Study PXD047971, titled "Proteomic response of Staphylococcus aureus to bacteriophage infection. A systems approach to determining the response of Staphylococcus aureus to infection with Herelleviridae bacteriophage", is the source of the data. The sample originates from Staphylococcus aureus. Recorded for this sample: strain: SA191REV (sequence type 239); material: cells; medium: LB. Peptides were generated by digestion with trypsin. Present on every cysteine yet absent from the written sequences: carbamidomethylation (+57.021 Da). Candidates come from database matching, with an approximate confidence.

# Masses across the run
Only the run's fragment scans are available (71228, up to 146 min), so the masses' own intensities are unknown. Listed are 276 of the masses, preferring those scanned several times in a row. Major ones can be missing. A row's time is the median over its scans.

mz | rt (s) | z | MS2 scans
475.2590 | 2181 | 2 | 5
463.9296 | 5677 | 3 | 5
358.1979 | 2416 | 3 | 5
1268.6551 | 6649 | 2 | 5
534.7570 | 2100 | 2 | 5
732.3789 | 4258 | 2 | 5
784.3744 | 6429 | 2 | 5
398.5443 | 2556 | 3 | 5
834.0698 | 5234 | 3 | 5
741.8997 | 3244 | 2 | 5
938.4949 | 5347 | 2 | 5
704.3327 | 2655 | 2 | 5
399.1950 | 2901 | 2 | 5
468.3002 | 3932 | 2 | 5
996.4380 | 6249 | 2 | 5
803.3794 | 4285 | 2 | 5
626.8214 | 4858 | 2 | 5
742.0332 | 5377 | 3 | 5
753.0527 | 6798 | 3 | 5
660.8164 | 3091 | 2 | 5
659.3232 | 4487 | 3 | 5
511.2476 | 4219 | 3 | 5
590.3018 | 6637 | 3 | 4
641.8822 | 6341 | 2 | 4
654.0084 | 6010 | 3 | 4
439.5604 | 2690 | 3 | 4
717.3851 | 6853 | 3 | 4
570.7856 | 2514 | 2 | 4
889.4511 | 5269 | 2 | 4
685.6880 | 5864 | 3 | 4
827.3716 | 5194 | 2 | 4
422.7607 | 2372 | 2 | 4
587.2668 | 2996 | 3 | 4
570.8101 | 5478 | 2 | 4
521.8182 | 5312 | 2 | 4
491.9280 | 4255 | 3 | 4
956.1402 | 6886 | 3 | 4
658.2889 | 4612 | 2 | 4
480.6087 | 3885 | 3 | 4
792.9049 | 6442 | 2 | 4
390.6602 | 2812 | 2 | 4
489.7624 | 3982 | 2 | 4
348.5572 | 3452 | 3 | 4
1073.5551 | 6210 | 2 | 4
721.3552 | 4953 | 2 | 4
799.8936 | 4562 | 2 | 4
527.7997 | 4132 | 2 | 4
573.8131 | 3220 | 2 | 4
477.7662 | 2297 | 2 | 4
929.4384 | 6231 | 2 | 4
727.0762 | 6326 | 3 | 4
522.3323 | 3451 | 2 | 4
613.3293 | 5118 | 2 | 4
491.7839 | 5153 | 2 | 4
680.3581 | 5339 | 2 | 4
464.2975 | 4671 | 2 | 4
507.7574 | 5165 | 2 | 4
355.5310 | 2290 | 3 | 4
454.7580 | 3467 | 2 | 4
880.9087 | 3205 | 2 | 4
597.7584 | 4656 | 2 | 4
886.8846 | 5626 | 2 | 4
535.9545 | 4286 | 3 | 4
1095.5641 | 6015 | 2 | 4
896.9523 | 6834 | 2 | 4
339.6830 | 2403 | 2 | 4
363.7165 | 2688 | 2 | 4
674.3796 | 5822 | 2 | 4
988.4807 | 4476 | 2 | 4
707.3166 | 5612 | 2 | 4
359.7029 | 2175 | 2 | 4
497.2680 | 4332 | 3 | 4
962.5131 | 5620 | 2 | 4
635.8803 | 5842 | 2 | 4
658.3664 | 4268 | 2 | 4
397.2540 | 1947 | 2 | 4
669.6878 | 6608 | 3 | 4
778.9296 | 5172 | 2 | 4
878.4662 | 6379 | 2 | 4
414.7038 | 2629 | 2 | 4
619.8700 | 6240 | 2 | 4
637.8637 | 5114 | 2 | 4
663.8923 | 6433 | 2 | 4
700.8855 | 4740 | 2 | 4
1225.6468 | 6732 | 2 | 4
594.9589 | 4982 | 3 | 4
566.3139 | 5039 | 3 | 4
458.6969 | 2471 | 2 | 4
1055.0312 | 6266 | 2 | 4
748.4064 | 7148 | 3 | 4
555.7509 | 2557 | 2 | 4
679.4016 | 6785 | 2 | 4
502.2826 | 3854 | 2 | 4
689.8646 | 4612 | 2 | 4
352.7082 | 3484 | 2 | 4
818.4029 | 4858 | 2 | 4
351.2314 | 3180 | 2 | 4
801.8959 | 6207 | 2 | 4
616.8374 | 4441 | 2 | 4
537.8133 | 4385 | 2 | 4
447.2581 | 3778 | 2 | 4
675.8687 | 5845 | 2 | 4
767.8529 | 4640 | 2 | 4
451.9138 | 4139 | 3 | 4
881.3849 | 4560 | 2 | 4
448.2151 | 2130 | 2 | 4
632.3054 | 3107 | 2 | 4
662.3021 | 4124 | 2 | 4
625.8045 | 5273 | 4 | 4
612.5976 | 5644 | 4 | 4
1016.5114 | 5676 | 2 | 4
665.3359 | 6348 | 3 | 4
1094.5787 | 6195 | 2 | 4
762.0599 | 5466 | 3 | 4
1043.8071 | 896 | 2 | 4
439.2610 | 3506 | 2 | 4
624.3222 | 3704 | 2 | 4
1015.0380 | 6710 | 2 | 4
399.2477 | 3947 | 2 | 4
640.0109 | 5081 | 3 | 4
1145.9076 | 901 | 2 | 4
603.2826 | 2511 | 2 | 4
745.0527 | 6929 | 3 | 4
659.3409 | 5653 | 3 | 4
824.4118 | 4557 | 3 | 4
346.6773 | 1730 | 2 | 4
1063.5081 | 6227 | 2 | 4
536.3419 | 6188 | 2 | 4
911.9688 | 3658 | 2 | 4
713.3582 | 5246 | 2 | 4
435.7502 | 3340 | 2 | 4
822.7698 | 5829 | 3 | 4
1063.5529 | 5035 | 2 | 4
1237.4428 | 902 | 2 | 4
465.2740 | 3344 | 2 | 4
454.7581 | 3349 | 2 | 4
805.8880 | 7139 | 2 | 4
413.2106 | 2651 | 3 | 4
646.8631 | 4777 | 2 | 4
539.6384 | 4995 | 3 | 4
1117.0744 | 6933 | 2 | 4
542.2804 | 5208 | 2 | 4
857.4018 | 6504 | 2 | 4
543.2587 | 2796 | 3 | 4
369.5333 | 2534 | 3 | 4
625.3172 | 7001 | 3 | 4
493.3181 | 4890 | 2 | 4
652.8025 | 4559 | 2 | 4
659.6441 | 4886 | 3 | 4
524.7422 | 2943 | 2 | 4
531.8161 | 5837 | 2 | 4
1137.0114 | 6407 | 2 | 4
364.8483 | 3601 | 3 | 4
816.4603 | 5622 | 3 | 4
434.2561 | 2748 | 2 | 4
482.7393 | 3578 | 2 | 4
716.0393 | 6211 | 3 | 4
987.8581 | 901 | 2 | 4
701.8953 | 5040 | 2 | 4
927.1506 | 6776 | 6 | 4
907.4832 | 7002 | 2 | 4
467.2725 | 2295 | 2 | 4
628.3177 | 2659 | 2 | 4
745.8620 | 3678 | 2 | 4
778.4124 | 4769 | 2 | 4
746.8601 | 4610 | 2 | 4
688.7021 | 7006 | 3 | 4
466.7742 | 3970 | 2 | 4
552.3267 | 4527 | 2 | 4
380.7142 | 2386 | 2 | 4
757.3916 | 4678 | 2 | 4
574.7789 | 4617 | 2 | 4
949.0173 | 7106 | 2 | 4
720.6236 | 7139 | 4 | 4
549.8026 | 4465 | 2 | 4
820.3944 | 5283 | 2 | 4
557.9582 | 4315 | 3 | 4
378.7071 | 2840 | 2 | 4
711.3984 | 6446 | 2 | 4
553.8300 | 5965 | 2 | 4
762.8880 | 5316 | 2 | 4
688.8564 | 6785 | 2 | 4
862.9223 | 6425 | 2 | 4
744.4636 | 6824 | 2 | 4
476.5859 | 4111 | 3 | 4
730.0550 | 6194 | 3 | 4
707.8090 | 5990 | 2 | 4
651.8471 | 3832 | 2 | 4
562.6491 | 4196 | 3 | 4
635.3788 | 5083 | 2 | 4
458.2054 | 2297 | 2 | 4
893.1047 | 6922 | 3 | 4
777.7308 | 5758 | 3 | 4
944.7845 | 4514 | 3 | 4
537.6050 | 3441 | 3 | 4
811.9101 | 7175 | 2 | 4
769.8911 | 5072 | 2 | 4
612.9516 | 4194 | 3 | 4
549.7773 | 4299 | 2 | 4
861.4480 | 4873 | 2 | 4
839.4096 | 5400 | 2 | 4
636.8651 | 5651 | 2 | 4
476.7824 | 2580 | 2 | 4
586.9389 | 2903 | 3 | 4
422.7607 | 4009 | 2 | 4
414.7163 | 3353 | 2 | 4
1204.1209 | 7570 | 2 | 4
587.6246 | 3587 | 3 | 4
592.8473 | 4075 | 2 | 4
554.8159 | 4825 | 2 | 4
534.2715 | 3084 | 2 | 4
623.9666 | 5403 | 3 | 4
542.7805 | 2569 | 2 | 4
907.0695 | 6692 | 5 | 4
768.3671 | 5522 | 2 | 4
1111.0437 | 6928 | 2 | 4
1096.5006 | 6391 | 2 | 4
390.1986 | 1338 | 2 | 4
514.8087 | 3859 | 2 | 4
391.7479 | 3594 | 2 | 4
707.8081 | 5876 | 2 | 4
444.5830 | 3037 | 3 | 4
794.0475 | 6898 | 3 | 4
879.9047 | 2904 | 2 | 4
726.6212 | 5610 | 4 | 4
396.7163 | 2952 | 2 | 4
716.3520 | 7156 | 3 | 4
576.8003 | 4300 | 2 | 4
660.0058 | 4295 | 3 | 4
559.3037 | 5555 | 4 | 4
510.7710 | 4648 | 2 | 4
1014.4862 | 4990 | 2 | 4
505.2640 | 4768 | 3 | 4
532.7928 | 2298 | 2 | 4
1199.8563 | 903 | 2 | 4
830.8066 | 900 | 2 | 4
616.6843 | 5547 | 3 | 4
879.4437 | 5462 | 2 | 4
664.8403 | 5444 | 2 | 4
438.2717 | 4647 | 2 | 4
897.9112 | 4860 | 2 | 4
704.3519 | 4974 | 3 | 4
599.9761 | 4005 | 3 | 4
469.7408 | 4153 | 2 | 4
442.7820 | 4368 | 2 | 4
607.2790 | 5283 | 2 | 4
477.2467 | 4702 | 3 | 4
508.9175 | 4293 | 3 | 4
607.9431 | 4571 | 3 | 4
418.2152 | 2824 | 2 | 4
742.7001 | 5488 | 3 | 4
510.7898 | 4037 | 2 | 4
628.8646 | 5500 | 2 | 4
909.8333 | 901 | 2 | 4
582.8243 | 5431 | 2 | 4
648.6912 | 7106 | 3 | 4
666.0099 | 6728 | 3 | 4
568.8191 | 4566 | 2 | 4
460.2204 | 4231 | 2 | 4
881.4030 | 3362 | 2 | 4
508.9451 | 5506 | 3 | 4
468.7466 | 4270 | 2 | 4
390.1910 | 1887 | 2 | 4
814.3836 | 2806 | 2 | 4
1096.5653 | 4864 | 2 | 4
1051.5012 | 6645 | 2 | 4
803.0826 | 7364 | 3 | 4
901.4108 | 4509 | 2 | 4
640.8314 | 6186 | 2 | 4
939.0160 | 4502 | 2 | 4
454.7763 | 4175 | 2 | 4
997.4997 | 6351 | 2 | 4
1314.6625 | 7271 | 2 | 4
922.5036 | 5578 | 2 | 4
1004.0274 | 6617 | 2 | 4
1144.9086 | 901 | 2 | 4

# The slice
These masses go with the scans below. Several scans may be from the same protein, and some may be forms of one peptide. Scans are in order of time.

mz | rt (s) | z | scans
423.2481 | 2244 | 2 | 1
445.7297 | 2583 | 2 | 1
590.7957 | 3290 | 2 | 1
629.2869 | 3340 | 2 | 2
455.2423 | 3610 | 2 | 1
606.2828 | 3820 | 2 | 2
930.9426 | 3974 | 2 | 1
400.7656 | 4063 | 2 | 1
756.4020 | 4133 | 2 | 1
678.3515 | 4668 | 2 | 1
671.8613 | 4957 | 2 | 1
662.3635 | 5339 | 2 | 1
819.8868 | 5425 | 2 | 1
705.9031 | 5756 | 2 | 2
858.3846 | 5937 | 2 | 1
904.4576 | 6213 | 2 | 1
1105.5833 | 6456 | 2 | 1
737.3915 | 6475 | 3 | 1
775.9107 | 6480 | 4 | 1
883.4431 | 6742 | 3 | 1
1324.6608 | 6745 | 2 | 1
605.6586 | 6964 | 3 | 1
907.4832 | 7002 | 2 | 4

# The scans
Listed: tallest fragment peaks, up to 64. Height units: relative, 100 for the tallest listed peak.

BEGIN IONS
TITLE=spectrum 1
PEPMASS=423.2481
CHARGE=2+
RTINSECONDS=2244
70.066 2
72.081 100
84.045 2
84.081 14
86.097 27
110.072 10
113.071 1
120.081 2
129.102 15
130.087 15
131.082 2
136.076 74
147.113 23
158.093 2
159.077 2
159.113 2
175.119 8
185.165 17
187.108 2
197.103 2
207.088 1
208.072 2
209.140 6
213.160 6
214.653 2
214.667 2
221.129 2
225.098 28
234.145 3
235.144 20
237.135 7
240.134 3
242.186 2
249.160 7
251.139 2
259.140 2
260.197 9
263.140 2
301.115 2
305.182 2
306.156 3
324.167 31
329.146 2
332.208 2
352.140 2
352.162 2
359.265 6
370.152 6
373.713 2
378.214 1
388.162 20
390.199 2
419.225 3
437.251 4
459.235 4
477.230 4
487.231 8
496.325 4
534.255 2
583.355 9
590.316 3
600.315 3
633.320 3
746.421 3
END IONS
Proposed peptide: VYSHVLK (confidence 0.99)
Source protein: CTP synthase (pyrG, P65923)
Peaks accounted for: 72.08 V immonium; 84.08 K-NH3 immonium; 86.10 L/I immonium; 110.07 H immonium; 129.10 y1-H2O; 130.09 y1-NH3; 136.08 Y immonium; 147.11 y1; 185.17 int(VL-CO); 197.10 int(SH-CO); 207.09 int(SH-H2O); 209.14 int(HV-CO); 213.16 int(VL); 225.10 int(SH); 235.14 a2; 237.14 int(HV); 242.19 y2-H2O; 260.20 y2; 263.14 b2; 306.16 int(SHV-H2O); 324.17 int(SHV); 359.27 y3; 370.15 int(YSH-H2O); 373.71 y6(2+); 388.16 int(YSH); 437.25 int(SHVL); 459.24 a4; 487.23 b4; 496.33 y4; 583.36 y5; 746.42 y6

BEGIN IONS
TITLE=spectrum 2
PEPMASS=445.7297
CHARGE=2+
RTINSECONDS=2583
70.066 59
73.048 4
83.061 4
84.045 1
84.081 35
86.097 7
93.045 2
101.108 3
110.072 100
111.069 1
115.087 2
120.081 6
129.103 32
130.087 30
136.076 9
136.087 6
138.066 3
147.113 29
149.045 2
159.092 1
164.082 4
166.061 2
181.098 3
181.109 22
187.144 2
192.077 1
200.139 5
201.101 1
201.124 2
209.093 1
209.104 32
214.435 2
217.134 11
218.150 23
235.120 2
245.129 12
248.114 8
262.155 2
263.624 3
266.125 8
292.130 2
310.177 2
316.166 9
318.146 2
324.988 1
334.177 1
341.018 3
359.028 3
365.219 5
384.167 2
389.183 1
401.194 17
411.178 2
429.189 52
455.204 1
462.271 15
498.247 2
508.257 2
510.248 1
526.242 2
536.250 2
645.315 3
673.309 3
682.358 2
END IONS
Proposed peptide: HAGYPFAK (confidence 0.99)
Source protein: CTP synthase (pyrG, P65923)
Peaks accounted for: 70.07 P immonium; 84.08 K-NH3 immonium; 101.11 K immonium; 110.07 H immonium; 120.08 F immonium; 129.10 y1-H2O; 130.09 y1-NH3; 136.08 Y immonium; 147.11 y1; 181.11 a2; 200.14 y2-H2O; 201.12 y2-NH3; 209.10 b2; 217.13 int(PF-CO); 218.15 y2; 245.13 int(PF); 248.11 b3-H2O; 263.62 b5(2+); 266.13 b3; 292.13 int(AGY); 316.17 int(PFA); 318.15 int(GYP); 365.22 y3; 389.18 int(AGYP); 401.19 a4; 411.18 b4-H2O; 429.19 b4; 462.27 y4; 498.25 a5; 526.24 b5; 645.32 a6; 673.31 b6; 682.36 y6

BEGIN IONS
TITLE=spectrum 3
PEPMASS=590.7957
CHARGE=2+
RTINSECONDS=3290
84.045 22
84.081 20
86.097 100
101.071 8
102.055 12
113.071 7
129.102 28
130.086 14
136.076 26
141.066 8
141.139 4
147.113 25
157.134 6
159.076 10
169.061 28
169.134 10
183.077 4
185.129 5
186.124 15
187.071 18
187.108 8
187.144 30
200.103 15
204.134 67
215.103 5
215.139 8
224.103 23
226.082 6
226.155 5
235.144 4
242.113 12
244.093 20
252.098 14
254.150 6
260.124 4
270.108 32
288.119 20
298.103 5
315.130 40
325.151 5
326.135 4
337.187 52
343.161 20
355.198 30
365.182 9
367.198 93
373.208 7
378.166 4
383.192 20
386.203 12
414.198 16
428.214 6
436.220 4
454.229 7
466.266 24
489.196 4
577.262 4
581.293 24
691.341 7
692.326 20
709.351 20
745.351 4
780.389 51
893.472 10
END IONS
Proposed peptide: EGTLAQDVYGK (confidence 0.99)
Source protein: CTP synthase (pyrG, P65923)
Peaks accounted for: 84.05 E-H2O immonium; 84.08 K-NH3 immonium; 86.10 L/I immonium; 101.07 Q immonium; 102.06 a1; 129.10 y1-H2O; 130.09 y1-NH3; 136.08 Y immonium; 147.11 y1; 157.13 int(LA-CO); 159.08 a2; 169.06 b2-H2O; 185.13 int(LA); 186.12 y2-H2O; 187.07 b2; 187.11 y2-NH3; 187.14 int(TL-CO); 200.10 int(AQ); 204.13 y2; 215.10 int(DV); 215.14 int(TL); 244.09 int(QD); 260.12 a3; 270.11 b3-H2O; 288.12 b3; 315.13 int(AQD); 343.16 int(QDV); 367.20 y3; 378.17 int(DVY); 383.19 b4-H2O; 414.20 int(AQDV); 428.21 int(LAQD); 454.23 b5-H2O; 466.27 y4; 581.29 y5; 691.34 y6-H2O; 692.33 y6-NH3; 709.35 y6; 780.39 y7; 893.47 y8

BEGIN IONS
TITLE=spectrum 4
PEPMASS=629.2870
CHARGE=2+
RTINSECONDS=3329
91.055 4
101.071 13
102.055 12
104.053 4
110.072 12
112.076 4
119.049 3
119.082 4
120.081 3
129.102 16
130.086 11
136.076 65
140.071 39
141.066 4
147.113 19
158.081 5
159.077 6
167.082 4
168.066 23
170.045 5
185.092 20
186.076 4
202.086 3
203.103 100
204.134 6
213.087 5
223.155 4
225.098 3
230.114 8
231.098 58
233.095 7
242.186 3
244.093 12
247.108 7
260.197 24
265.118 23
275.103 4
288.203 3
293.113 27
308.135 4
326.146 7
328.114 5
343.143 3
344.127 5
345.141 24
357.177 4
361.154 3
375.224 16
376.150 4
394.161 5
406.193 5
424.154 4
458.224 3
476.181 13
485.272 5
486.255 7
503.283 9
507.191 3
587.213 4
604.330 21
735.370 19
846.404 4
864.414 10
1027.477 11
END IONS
Proposed peptide: TEYEMTQDLK (confidence 0.99)
Source protein: CTP synthase (pyrG, P65923)
Peaks accounted for: 101.07 Q immonium; 102.06 E immonium; 104.05 M immonium; 129.10 y1-H2O; 130.09 y1-NH3; 136.08 Y immonium; 147.11 y1; 203.10 a2; 213.09 b2-H2O; 230.11 int(TQ); 231.10 b2; 233.10 int(MT); 242.19 y2-H2O; 244.09 int(QD); 260.20 y2; 265.12 int(EY-CO); 275.10 int(EY-H2O); 293.11 int(EY); 343.14 int(MTQ-H2O); 345.14 int(TQD); 357.18 int(QDL); 361.15 int(MTQ); 375.22 y3; 376.15 b3-H2O; 394.16 b3; 424.15 int(YEM); 458.22 int(TQDL); 476.18 int(MTQD); 485.27 y4-H2O; 486.26 y4-NH3; 503.28 y4; 604.33 y5; 735.37 y6; 846.40 y7-H2O; 864.41 y7; 1027.48 y8

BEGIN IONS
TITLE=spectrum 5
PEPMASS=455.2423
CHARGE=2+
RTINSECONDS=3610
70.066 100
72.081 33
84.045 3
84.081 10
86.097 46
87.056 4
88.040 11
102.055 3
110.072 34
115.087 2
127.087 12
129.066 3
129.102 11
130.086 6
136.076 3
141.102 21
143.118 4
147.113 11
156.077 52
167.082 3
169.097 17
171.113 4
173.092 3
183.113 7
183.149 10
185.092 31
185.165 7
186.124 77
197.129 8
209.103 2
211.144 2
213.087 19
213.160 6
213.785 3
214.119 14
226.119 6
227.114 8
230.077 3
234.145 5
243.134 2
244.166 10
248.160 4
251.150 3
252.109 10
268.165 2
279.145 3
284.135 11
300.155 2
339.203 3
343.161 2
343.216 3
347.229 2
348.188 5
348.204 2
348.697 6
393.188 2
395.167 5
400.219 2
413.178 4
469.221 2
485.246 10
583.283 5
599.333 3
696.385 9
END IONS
Proposed peptide: NVLGLEGAH (confidence 0.99)
Source protein: CTP synthase (pyrG, P65923)
Peaks accounted for: 72.08 V immonium; 84.05 E-H2O immonium; 86.10 L/I immonium; 87.06 a1; 102.06 E immonium; 110.07 H immonium; 129.07 int(GA); 143.12 int(LG-CO); 156.08 y1; 171.11 int(LG); 185.17 int(VL-CO); 186.12 a2; 209.10 y2-H2O; 213.16 int(VL); 214.12 b2; 227.11 y2; 243.13 int(LE); 284.14 y3; 300.16 int(GLE); 395.17 y4-H2O; 413.18 y4; 583.28 y6

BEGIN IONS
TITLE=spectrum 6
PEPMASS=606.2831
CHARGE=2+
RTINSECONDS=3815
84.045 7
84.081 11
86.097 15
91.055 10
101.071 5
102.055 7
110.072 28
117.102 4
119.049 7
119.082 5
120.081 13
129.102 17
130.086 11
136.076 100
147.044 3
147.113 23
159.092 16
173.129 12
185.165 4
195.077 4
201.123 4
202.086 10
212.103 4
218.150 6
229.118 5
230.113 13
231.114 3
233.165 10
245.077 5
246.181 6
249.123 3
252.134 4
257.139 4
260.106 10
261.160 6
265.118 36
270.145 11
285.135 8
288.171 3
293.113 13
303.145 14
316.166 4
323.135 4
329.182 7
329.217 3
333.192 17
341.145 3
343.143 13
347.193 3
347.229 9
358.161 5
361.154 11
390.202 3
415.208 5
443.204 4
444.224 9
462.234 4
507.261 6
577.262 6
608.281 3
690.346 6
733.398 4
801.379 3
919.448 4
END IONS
Proposed peptide: YETQLDEWK (confidence 0.99)
Source protein: CTP synthase (pyrG, P65923)
Peaks accounted for: 84.05 E-H2O immonium; 84.08 K-NH3 immonium; 86.10 L/I immonium; 101.07 Q immonium; 102.06 E immonium; 129.10 y1-H2O; 130.09 y1-NH3; 136.08 Y immonium; 147.11 y1; 159.09 W immonium; 201.12 int(LD-CO); 212.10 int(TQ-H2O); 229.12 int(LD); 230.11 int(TQ); 231.11 int(TQ)+i; 245.08 int(DE); 265.12 a2; 293.11 b2; 316.17 y2-NH3; 333.19 y2; 358.16 int(LDE); 444.22 y3-H2O; 462.23 y3; 577.26 y4; 690.35 y5; 801.38 y6-NH3; 919.45 y7

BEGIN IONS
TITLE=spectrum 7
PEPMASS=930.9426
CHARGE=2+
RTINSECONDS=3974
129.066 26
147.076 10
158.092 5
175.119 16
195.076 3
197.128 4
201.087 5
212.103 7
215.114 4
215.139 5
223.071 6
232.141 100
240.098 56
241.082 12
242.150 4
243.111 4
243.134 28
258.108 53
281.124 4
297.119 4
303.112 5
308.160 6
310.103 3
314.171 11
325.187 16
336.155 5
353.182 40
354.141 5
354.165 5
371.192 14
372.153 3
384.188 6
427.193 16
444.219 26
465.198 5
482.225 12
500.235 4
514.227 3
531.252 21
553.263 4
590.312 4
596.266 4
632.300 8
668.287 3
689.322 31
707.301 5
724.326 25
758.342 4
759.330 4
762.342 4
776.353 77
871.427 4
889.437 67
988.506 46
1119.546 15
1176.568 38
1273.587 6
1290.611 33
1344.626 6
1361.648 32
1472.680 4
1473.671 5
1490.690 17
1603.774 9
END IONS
Proposed peptide: EQLEANGMVISGTSPDGR (confidence 0.99)
Source protein: CTP synthase (pyrG, P65923)
Peaks accounted for: 158.09 y1-NH3; 175.12 y1; 201.09 int(EA); 215.11 y2-NH3; 215.14 int(LE-CO); 232.14 y2; 240.10 b2-H2O; 241.08 b2-NH3; 242.15 int(QL); 243.11 int(ANG); 243.13 int(LE); 258.11 b2; 303.11 int(NGM); 314.17 int(LEA); 353.18 b3-H2O; 354.17 b3-NH3; 371.19 b3; 372.15 int(EANG); 427.19 y4-NH3; 444.22 y4; 482.23 b4-H2O; 500.24 b4; 514.23 y5-NH3; 531.25 y5; 553.26 b5-H2O; 632.30 y6; 668.29 b6-NH3; 689.32 y7; 724.33 b7-H2O; 758.34 y8-H2O; 759.33 y8-NH3; 776.35 y8; 871.43 y9-H2O; 889.44 y9; 988.51 y10; 1119.55 y11; 1176.57 y12; 1273.59 y13-NH3; 1290.61 y13; 1344.63 y14-NH3; 1361.65 y14; 1472.68 y15-H2O; 1473.67 y15-NH3; 1490.69 y15; 1603.77 y16

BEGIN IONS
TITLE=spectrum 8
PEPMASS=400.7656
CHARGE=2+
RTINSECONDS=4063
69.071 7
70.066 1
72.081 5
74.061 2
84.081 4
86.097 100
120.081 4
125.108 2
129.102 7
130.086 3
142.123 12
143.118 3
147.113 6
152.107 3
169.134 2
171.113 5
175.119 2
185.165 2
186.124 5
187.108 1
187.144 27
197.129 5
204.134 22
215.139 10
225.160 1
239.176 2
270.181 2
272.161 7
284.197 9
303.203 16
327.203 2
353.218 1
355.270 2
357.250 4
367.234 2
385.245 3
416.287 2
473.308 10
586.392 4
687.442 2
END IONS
Proposed peptide: ITIGLVGK (confidence 0.99)
Source protein: CTP synthase (pyrG, P65923)
Peaks accounted for: 72.08 V immonium; 74.06 T immonium; 84.08 K-NH3 immonium; 86.10 L/I immonium; 129.10 y1-H2O; 130.09 y1-NH3; 143.12 int(IG-CO); 147.11 y1; 171.11 int(IG); 186.12 y2-H2O; 187.11 y2-NH3; 187.14 a2; 197.13 b2-H2O; 204.13 y2; 215.14 b2; 270.18 int(GLV); 272.16 int(TIG); 284.20 int(IGL); 303.20 y3; 327.20 int(GLVG); 357.25 a4; 367.23 b4-H2O; 385.25 b4; 416.29 y4; 473.31 y5; 586.39 y6; 687.44 y7

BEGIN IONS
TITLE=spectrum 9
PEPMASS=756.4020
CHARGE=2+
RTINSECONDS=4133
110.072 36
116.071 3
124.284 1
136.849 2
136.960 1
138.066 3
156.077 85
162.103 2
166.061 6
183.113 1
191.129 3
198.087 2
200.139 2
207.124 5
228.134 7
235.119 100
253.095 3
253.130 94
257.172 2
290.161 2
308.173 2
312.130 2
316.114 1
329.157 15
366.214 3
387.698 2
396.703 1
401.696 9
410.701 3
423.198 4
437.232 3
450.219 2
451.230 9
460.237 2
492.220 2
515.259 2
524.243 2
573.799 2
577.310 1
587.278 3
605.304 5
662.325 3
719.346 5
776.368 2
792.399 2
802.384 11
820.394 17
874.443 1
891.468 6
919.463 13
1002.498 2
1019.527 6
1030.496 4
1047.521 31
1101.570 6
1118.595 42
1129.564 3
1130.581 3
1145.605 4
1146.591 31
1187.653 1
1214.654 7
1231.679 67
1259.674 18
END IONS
Proposed peptide: RGDYLGGTVQVIPH (confidence 0.99)
Source protein: CTP synthase (pyrG, P65923)
Peaks accounted for: 110.07 H immonium; 138.07 y1-H2O; 156.08 y1; 200.14 int(VQ-CO); 228.13 int(VQ); 235.12 y2-H2O; 253.13 y2; 312.13 b3-NH3; 329.16 b3; 366.21 y3; 401.70 b8-H2O(2+); 410.70 b8(2+); 451.23 b9-H2O(2+); 460.24 b9(2+); 492.22 b4; 515.26 b10-H2O(2+); 573.80 b11(2+); 577.31 a5; 605.30 b5; 662.33 b6; 719.35 b7; 792.40 a8; 802.38 b8-H2O; 820.39 b8; 891.47 a9; 919.46 b9; 1019.53 a10; 1030.50 b10-NH3; 1047.52 b10; 1118.60 a11; 1129.56 b11-NH3; 1146.59 b11; 1231.68 a12; 1259.67 b12

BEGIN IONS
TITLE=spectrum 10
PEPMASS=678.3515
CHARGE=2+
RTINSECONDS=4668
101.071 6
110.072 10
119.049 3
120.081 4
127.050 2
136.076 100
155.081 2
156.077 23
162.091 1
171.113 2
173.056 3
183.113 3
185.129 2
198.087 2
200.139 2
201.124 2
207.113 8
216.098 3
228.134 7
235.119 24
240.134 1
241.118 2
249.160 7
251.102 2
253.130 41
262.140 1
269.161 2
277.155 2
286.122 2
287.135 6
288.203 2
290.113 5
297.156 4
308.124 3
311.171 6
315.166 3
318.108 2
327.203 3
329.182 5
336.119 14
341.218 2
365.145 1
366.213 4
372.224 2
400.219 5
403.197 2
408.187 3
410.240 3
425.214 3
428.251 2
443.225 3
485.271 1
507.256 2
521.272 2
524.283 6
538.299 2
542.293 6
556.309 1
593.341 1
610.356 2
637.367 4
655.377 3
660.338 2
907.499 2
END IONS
Against scan 9, this peptide measures about 156.10 Da lighter. Shared peaks include that scan's y1, y2 and y3. Moved by the same mass: that scan's b3 to 173.06 (b2 here), b4 to 336.12 (b3 here).
Proposed peptide: GDYLGGTVQVIPH (confidence 0.99)
Source protein: CTP synthase (pyrG, P65923)
Peaks accounted for: 101.07 Q immonium; 110.07 H immonium; 136.08 Y immonium; 156.08 y1; 171.11 int(LG); 173.06 b2; 183.11 int(TV-H2O); 198.09 int(GGT-H2O); 200.14 int(VQ-CO); 201.12 int(TV); 216.10 int(GGT); 228.13 int(VQ); 235.12 y2-H2O; 249.16 int(YL-CO); 253.13 y2; 277.16 int(YL); 308.12 a3; 311.17 int(TVQ-H2O); 315.17 int(GGTV); 318.11 b3-H2O; 327.20 int(VQV); 329.18 int(TVQ); 336.12 b3; 341.22 int(QVI); 366.21 y3; 428.25 int(TVQV); 593.34 y5; 907.50 y9

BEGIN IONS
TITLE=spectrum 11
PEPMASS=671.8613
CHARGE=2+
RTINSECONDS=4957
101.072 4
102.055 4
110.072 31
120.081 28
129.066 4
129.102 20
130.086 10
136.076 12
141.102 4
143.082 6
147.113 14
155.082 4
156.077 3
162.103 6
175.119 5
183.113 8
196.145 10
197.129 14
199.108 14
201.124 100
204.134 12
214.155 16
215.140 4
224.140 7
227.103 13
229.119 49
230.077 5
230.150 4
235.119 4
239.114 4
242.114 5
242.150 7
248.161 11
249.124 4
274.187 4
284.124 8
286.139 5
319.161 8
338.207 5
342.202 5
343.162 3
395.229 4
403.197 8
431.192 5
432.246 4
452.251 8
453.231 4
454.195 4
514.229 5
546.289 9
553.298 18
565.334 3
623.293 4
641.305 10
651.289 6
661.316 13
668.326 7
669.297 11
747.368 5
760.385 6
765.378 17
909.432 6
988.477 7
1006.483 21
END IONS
Proposed peptide: QLLDIVN(deam)NLDGK (confidence 0.95)
Source protein: CTP synthase (pyrG, P65923)
Peaks accounted for: 101.07 a1; 129.10 y1-H2O; 130.09 y1-NH3; 147.11 y1; 204.13 y2; 214.16 a2; 224.14 b2-H2O; 242.15 b2; 286.14 int(LDG); 319.16 y3; 338.21 b3-NH3; 342.20 int(LLD); 343.16 int(N(deam)NL); 432.25 y4; 452.25 b4-H2O; 453.23 b4-NH3; 546.29 y5; 565.33 b5-H2O; 661.32 y6; 760.39 y7

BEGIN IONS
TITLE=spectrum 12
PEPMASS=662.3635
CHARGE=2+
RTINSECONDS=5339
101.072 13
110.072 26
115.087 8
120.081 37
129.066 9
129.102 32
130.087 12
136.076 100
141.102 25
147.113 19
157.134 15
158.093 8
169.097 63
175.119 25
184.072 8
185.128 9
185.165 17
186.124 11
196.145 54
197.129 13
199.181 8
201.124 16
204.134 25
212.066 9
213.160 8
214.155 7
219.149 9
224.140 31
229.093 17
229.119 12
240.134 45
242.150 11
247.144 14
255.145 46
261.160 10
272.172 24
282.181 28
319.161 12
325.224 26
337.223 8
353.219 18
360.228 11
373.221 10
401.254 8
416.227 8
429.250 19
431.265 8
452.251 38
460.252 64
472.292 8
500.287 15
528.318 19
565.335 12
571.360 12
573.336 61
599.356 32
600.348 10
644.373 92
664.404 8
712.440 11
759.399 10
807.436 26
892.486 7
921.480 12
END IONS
Compared with scan 11, this peptide measures about 19.00 Da lighter. Shared peaks include that scan's b2, y1, y2 and y3.
Proposed peptide: QLLD(-h2o)IVNNLDGK (confidence 0.85)
Source protein: CTP synthase (pyrG, P65923)
Peaks accounted for: 101.07 a1; 129.10 y1-H2O; 130.09 y1-NH3; 147.11 y1; 186.12 y2-H2O; 204.13 y2; 214.16 a2; 224.14 b2-H2O; 242.15 b2; 319.16 y3; 337.22 b3-H2O; 452.25 b4; 565.34 b5; 664.40 b6; 759.40 y7; 892.49 b8

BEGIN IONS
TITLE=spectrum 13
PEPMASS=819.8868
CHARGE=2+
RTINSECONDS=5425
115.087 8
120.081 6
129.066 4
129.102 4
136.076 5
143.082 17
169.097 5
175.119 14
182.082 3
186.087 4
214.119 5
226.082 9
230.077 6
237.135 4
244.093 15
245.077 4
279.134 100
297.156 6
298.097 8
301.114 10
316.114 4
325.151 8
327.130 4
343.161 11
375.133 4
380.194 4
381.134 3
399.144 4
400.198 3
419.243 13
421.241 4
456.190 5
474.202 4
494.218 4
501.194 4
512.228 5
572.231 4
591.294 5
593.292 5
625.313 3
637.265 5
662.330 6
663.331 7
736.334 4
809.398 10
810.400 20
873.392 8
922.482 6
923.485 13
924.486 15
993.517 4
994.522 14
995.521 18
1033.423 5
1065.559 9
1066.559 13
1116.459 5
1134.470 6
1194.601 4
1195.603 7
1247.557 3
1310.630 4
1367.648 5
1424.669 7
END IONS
Proposed peptide: ENVMYVHCTLLPY (confidence 0.99)
Source protein: CTP synthase (pyrG, P65923)
Peaks accounted for: 136.08 Y immonium; 182.08 y1; 226.08 b2-H2O; 244.09 b2; 279.13 y2; 325.15 b3-H2O; 343.16 b3; 381.13 int(HCT-H2O); 399.14 int(HCT); 400.20 int(YVH); 456.19 b4-H2O; 474.20 b4; 512.23 int(HCTL); 637.27 b5; 736.33 b6; 873.39 b7; 1033.42 b8; 1116.46 b9-H2O; 1134.47 b9; 1247.56 b10

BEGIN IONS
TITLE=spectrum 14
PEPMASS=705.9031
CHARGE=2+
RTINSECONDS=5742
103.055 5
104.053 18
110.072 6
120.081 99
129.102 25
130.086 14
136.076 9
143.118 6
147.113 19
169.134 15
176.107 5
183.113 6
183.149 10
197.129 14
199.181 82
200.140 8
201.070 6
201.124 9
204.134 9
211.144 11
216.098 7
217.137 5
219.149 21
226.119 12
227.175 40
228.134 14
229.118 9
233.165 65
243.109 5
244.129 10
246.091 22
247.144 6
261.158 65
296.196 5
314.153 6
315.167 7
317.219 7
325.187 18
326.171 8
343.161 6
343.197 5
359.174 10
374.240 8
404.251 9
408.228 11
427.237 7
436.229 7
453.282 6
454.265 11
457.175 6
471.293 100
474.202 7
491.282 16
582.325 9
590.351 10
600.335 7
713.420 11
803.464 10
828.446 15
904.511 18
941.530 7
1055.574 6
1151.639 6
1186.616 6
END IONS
Proposed peptide: FIFVTGGVVSSLGK (confidence 0.99)
Source protein: CTP synthase (pyrG, P65923)
Peaks accounted for: 120.08 F immonium; 129.10 y1-H2O; 130.09 y1-NH3; 147.11 y1; 204.13 y2; 216.10 int(TGG); 233.17 a2; 261.16 b2; 315.17 int(VTGG); 317.22 y3; 343.20 int(GVVS); 404.25 y4; 408.23 b3; 491.28 y5; 590.35 y6; 803.46 y9; 904.51 y10

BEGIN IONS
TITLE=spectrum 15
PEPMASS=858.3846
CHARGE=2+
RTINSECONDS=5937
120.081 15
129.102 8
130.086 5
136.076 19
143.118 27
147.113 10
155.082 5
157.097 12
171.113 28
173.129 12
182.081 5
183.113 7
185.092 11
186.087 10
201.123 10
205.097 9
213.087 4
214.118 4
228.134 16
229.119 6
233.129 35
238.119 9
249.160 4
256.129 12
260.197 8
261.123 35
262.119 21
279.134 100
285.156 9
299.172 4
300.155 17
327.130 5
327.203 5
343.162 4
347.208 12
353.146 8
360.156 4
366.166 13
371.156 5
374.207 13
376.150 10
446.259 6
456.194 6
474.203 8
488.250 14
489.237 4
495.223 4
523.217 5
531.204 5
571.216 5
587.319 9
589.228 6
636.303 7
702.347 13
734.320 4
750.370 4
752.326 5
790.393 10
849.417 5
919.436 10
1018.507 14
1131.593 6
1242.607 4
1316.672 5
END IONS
Proposed peptide: FDPYLNVDPGTMSPY (confidence 0.99)
Source protein: CTP synthase (pyrG, P65923)
Peaks accounted for: 120.08 F immonium; 136.08 Y immonium; 182.08 y1; 238.12 int(PGT-H2O); 256.13 int(PGT); 261.12 y2-H2O; 279.13 y2; 327.20 int(LNV); 360.16 b3; 366.17 y3; 371.16 int(DPGT); 374.21 int(PYL); 376.15 int(DPY); 474.20 int(PGTMS); 488.25 int(PYLN); 489.24 int(DPYL); 495.22 a4; 523.22 b4; 587.32 int(PYLNV); 636.30 b5; 702.35 int(PYLNVD); 734.32 y7-H2O; 752.33 y7; 849.42 b7

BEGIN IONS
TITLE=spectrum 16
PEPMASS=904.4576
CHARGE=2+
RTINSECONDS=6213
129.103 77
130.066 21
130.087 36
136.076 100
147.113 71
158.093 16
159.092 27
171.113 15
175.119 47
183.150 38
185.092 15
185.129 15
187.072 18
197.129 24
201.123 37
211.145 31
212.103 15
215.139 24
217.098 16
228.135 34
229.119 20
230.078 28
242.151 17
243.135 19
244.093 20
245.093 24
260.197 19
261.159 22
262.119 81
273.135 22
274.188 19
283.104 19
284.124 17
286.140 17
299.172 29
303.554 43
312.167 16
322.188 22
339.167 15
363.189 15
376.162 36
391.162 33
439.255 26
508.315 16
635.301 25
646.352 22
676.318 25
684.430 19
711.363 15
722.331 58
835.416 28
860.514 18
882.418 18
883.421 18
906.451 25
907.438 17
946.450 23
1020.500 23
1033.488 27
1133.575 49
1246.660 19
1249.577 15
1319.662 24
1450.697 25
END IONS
Proposed peptide: FNNWILNAISGSQTDK (confidence 0.90)
Source protein: Uncharacterized protein (G0X02_10955, A0A6G4IW23)
Peaks accounted for: 129.10 y1-H2O; 130.09 y1-NH3; 147.11 y1; 159.09 W immonium; 245.09 b2-NH3; 262.12 b2; 299.17 int(LNA); 363.19 y3; 376.16 b3; 635.30 y6; 722.33 y7; 835.42 y8; 906.45 y9; 1020.50 y10; 1133.58 y11; 1246.66 y12

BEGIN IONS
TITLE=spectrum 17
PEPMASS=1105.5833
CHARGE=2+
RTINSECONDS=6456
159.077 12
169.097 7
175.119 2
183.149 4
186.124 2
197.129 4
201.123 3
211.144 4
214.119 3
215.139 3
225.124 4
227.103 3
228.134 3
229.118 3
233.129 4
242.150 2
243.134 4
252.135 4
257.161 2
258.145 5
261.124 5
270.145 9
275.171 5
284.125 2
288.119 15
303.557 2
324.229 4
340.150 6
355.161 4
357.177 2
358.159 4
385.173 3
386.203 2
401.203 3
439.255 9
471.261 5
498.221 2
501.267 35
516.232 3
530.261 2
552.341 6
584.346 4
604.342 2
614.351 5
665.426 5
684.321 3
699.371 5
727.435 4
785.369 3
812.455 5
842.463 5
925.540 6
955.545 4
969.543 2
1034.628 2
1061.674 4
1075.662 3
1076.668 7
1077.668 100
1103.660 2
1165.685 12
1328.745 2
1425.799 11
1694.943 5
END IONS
Proposed peptide: SAELDPATPYPIIDLLPEQK (confidence 0.99)
Source protein: CTP synthase (pyrG, P65923)
Peaks accounted for: 159.08 b2; 252.14 int(PAT-H2O); 257.16 y2-H2O; 258.15 y2-NH3; 270.15 int(PAT); 275.17 y2; 284.13 int(DPA); 288.12 b3; 324.23 int(PII); 340.15 int(ELD-H2O); 355.16 int(PEQ); 358.16 int(ELD); 385.17 int(DPAT); 386.20 y3-H2O; 401.20 b4; 439.26 int(PIID); 471.26 int(PYPI); 498.22 b5-H2O; 501.27 y4; 516.23 b5; 530.26 int(PATPY); 552.34 int(PIIDL); 584.35 int(PYPII); 614.35 y5; 665.43 int(PIIDLL); 684.32 b7; 699.37 int(PYPIID); 727.44 y6; 785.37 b8; 842.46 y7; 955.55 y8; 1165.69 y10; 1328.75 y11; 1425.80 y12; 1694.94 y15

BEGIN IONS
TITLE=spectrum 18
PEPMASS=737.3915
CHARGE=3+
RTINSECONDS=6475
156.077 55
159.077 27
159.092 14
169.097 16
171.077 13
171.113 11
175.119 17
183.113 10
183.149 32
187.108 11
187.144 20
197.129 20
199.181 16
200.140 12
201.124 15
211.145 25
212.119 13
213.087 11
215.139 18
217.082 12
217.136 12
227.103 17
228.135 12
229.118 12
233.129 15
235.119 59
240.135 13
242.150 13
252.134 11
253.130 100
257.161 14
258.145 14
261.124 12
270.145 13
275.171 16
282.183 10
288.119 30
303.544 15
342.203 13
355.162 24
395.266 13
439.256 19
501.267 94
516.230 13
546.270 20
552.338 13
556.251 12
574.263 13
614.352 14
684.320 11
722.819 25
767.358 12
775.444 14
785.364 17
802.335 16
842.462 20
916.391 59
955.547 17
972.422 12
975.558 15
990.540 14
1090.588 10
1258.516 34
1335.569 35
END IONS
Same neutral mass as scan 17, in a different charge state and at about the same time. The peaks in common include scan 17's b5, b7, b8, y2, y4, y5, y7 and y8.
Proposed peptide: SAELDPATPYPIIDLLPEQK (confidence 0.99)
Source protein: CTP synthase (pyrG, P65923)
Peaks accounted for: 159.08 b2; 252.13 int(PAT-H2O); 257.16 y2-H2O; 258.15 y2-NH3; 270.15 int(PAT); 275.17 y2; 288.12 b3; 342.20 int(IID); 355.16 int(PEQ); 439.26 int(PIID); 501.27 y4; 516.23 b5; 552.34 int(PIIDL); 614.35 y5; 684.32 b7; 767.36 b8-H2O; 785.36 b8; 842.46 y7; 955.55 y8

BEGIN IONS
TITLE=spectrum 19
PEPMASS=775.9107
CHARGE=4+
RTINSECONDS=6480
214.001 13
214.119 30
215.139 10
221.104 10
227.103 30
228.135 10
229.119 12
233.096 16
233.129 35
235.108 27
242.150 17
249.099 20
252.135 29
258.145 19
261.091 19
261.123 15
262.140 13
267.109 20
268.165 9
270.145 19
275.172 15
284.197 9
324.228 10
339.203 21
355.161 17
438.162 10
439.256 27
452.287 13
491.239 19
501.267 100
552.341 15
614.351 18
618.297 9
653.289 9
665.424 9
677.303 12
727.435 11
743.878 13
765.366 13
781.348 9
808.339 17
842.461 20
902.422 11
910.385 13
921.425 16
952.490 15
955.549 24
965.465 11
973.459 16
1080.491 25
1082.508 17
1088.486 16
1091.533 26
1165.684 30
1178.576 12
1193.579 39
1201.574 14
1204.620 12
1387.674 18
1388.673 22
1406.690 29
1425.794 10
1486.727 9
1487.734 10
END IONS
Against scan 18, this peptide measures about 890.46 Da heavier. The peaks in common include that scan's y2, y4, y5, y7 and y8. Moved by the same mass: that scan's b3 to 1178.58 (b12 here), b5 to 1406.69 (b14 here).
Proposed peptide: NVLGLEGAHSAELDPATPYPIIDLLPEQK (confidence 0.90)
Source protein: CTP synthase (pyrG, P65923)
Peaks accounted for: 214.12 b2; 252.14 int(PAT-H2O); 258.15 y2-NH3; 270.15 int(PAT); 275.17 y2; 284.20 int(LGL); 324.23 int(PII); 355.16 int(PEQ); 439.26 int(PIID); 501.27 y4; 552.34 int(PIIDL); 614.35 y5; 665.42 int(PIIDLL); 727.44 y6; 842.46 y7; 955.55 y8; 1165.68 y10; 1178.58 b12; 1388.67 b14-H2O; 1406.69 b14; 1425.79 y12; 1486.73 b15-NH3; 1487.73 b15-NH3+i

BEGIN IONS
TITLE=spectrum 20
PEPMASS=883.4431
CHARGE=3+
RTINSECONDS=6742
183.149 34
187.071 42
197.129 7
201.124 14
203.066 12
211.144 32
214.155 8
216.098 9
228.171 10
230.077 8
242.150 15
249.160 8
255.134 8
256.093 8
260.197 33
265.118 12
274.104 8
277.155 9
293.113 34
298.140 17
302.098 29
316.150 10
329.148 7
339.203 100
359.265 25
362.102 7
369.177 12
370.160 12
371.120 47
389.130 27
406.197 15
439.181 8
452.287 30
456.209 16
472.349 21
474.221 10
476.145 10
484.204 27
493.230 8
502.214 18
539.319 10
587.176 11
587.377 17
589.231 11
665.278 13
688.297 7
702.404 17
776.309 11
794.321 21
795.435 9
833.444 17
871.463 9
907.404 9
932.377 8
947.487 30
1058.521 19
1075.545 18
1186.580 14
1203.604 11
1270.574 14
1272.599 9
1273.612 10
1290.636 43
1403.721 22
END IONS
Proposed peptide: DADSLYEIPLQLSQQNMDDIVIK (confidence 0.99)
Source protein: CTP synthase (pyrG, P65923)
Peaks accounted for: 183.15 int(IP-CO); 187.07 b2; 201.12 int(SL); 203.07 int(DS); 211.14 int(IP); 214.16 int(LQ-CO); 216.10 int(SQ); 242.15 int(LQ); 249.16 int(LY-CO); 260.20 y2; 265.12 int(YE-CO); 274.10 a3; 277.16 int(LY); 293.11 int(YE); 298.14 int(DSL-H2O); 302.10 b3; 316.15 int(DSL); 339.20 int(PLQ); 359.27 y3; 362.10 int(MDD); 371.12 b4-H2O; 389.13 b4; 406.20 int(LYE); 452.29 int(IPLQ); 472.35 y4; 474.22 a5; 476.15 int(NMDD); 484.20 b5-H2O; 493.23 int(SLYE); 502.21 b5; 539.32 int(PLQLS); 587.38 y5; 665.28 b6; 702.40 y6; 776.31 b7-H2O; 794.32 b7; 833.44 y7; 871.46 y15(2+); 907.40 b8; 947.49 y8; 1058.52 y9-NH3; 1075.55 y9; 1186.58 y10-NH3; 1203.60 y10; 1273.61 y11-NH3; 1290.64 y11; 1403.72 y12

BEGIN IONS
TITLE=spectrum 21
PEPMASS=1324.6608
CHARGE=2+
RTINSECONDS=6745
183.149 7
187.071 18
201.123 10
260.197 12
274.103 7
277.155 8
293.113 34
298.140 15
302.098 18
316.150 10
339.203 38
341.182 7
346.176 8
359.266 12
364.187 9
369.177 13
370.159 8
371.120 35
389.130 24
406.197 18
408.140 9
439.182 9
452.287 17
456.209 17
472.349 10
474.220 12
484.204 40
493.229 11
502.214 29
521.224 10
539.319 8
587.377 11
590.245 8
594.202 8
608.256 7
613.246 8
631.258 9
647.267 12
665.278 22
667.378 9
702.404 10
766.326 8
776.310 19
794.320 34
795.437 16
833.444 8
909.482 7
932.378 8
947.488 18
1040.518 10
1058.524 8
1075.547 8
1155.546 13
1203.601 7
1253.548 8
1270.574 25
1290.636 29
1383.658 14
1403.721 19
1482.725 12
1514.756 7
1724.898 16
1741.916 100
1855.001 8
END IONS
Same neutral mass as scan 20, in a different charge state and at about the same time. The peaks in common include scan 20's y5, y6, y7, y8, y9, y10, y11 and y12.
Proposed peptide: DADSLYEIPLQLSQQNMDDIVIK (confidence 0.99)
Source protein: CTP synthase (pyrG, P65923)
Peaks accounted for: 187.07 b2; 201.12 int(SL); 260.20 y2; 274.10 a3; 277.16 int(LY); 293.11 int(YE); 298.14 int(DSL-H2O); 302.10 b3; 316.15 int(DSL); 339.20 int(PLQ); 346.18 int(SLY-H2O); 359.27 y3; 364.19 int(SLY); 371.12 b4-H2O; 389.13 b4; 406.20 int(LYE); 452.29 int(IPLQ); 472.35 y4; 474.22 a5; 484.20 b5-H2O; 493.23 int(SLYE); 502.21 b5; 539.32 int(PLQLS); 587.38 y5; 647.27 b6-H2O; 665.28 b6; 667.38 int(PLQLSQ); 702.40 y6; 766.33 a7; 776.31 b7-H2O; 794.32 b7; 833.44 y7; 947.49 y8; 1058.52 y9-NH3; 1075.55 y9; 1203.60 y10; 1290.64 y11; 1403.72 y12; 1514.76 y13-NH3; 1724.90 y15-NH3; 1741.92 y15; 1855.00 y16

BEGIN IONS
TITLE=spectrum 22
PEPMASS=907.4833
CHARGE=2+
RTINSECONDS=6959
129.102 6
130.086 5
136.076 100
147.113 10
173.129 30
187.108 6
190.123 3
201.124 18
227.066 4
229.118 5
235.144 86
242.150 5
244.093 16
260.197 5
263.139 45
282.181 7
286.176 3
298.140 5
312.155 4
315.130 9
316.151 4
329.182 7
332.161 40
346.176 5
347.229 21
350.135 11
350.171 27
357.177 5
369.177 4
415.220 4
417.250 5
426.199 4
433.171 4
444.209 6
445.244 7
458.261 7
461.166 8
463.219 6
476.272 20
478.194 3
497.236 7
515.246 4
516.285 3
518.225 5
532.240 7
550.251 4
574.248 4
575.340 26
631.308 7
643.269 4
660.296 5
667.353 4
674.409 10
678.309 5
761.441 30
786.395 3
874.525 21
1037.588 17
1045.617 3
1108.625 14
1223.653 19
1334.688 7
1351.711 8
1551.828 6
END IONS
Proposed peptide: YVSLQDAYLSVVESLK (confidence 0.99)
Source protein: CTP synthase (pyrG, P65923)
Peaks accounted for: 129.10 y1-H2O; 130.09 y1-NH3; 136.08 Y immonium; 147.11 y1; 173.13 int(SL-CO); 187.11 int(VS); 201.12 int(SL); 229.12 int(VE); 235.14 a2; 242.15 int(LQ); 244.09 int(QD); 260.20 y2; 263.14 b2; 286.18 int(SVV); 298.14 int(VES-H2O); 315.13 int(QDA); 316.15 int(VES); 329.18 int(SLQ); 332.16 b3-H2O; 347.23 y3; 350.14 int(DAY); 350.17 b3; 357.18 int(LQD); 415.22 int(SVVE); 444.21 int(SLQD); 445.24 b4-H2O; 458.26 y4-H2O; 463.22 int(DAYL); 476.27 y4; 478.19 int(QDAY); 575.34 y5; 667.35 y12-H2O(2+); 674.41 y6; 761.44 y7; 874.53 y8; 1037.59 y9; 1108.63 y10; 1223.65 y11; 1334.69 y12-NH3; 1351.71 y12; 1551.83 y14

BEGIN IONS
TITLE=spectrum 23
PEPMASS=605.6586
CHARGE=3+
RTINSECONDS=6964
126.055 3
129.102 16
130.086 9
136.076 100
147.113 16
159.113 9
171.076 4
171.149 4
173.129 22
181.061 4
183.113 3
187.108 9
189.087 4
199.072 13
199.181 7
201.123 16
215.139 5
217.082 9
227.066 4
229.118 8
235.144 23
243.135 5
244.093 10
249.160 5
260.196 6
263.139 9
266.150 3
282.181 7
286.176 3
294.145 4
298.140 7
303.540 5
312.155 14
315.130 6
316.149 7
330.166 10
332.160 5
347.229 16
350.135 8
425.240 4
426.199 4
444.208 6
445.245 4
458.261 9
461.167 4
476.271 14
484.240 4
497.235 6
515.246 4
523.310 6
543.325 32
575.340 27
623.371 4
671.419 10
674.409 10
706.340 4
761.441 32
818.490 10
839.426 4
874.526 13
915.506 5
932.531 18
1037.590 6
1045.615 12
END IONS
Proposed peptide: YVSLQDAYLSVVESLK with an M+1 precursor (confidence 0.99)
Source protein: CTP synthase (pyrG, P65923)
Peaks accounted for: 129.10 y1-H2O; 130.09 y1-NH3; 136.08 Y immonium; 147.11 y1; 159.11 int(VS-CO); 173.13 int(SL-CO); 183.11 int(SL-H2O); 187.11 int(VS); 189.09 int(ES-CO); 199.07 int(ES-H2O); 201.12 int(SL); 217.08 int(ES); 229.12 int(VE); 235.14 a2; 244.09 int(QD); 260.20 y2; 263.14 b2; 286.18 int(SVV); 298.14 int(VES-H2O); 312.16 int(ESL-H2O); 315.13 int(QDA); 316.15 int(VES); 330.17 int(ESL); 332.16 b3-H2O; 347.23 y3; 350.14 int(DAY); 444.21 int(SLQD); 445.25 b4-H2O; 458.26 y4-H2O; 476.27 y4; 575.34 y5; 674.41 y6; 706.34 b6; 761.44 y7; 874.53 y8; 1037.59 y9

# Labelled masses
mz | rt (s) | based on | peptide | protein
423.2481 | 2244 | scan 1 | VYSHVLK | pyrG
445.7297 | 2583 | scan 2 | HAGYPFAK | pyrG
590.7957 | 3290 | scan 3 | EGTLAQDVYGK | pyrG
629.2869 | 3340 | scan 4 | TEYEMTQDLK | pyrG
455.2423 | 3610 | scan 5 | NVLGLEGAH | pyrG
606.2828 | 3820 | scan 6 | YETQLDEWK | pyrG
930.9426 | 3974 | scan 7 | EQLEANGMVISGTSPDGR | pyrG
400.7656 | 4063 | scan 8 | ITIGLVGK | pyrG
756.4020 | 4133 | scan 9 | RGDYLGGTVQVIPH | pyrG
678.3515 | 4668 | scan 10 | GDYLGGTVQVIPH | pyrG
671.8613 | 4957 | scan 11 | QLLDIVN(deam)NLDGK | pyrG
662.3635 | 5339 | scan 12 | QLLD(-h2o)IVNNLDGK | pyrG
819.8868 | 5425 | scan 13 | ENVMYVHCTLLPY | pyrG
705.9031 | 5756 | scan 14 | FIFVTGGVVSSLGK | pyrG
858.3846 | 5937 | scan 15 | FDPYLNVDPGTMSPY | pyrG
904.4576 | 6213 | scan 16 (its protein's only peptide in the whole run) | FNNWILNAISGSQTDK | Uncharacterized protein (A0A6G4IW23) (rests on one peptide)
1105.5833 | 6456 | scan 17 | SAELDPATPYPIIDLLPEQK | pyrG
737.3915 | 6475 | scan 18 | SAELDPATPYPIIDLLPEQK | pyrG
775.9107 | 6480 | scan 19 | NVLGLEGAHSAELDPATPYPIIDLLPEQK | pyrG
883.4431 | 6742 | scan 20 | DADSLYEIPLQLSQQNMDDIVIK | pyrG
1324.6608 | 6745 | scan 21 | DADSLYEIPLQLSQQNMDDIVIK | pyrG
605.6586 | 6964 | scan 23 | YVSLQDAYLSVVESLK with an M+1 precursor | pyrG
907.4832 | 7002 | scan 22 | YVSLQDAYLSVVESLK | pyrG

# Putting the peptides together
- Scans 1, 2, 3, 4, 5, 6, 7, 8, 9, 10, 11, 12, 13, 14, 15, 17, 18, 19, 20, 21, 22 and 23: 18 peptides of CTP synthase (pyrG, P65923). These scans cover residues 4-17, 40-54, 94-100, 104-117, 168-180, 213-222, 241-263, 271-323, 395-423, 443-453 and 472-489 of its 536 residues.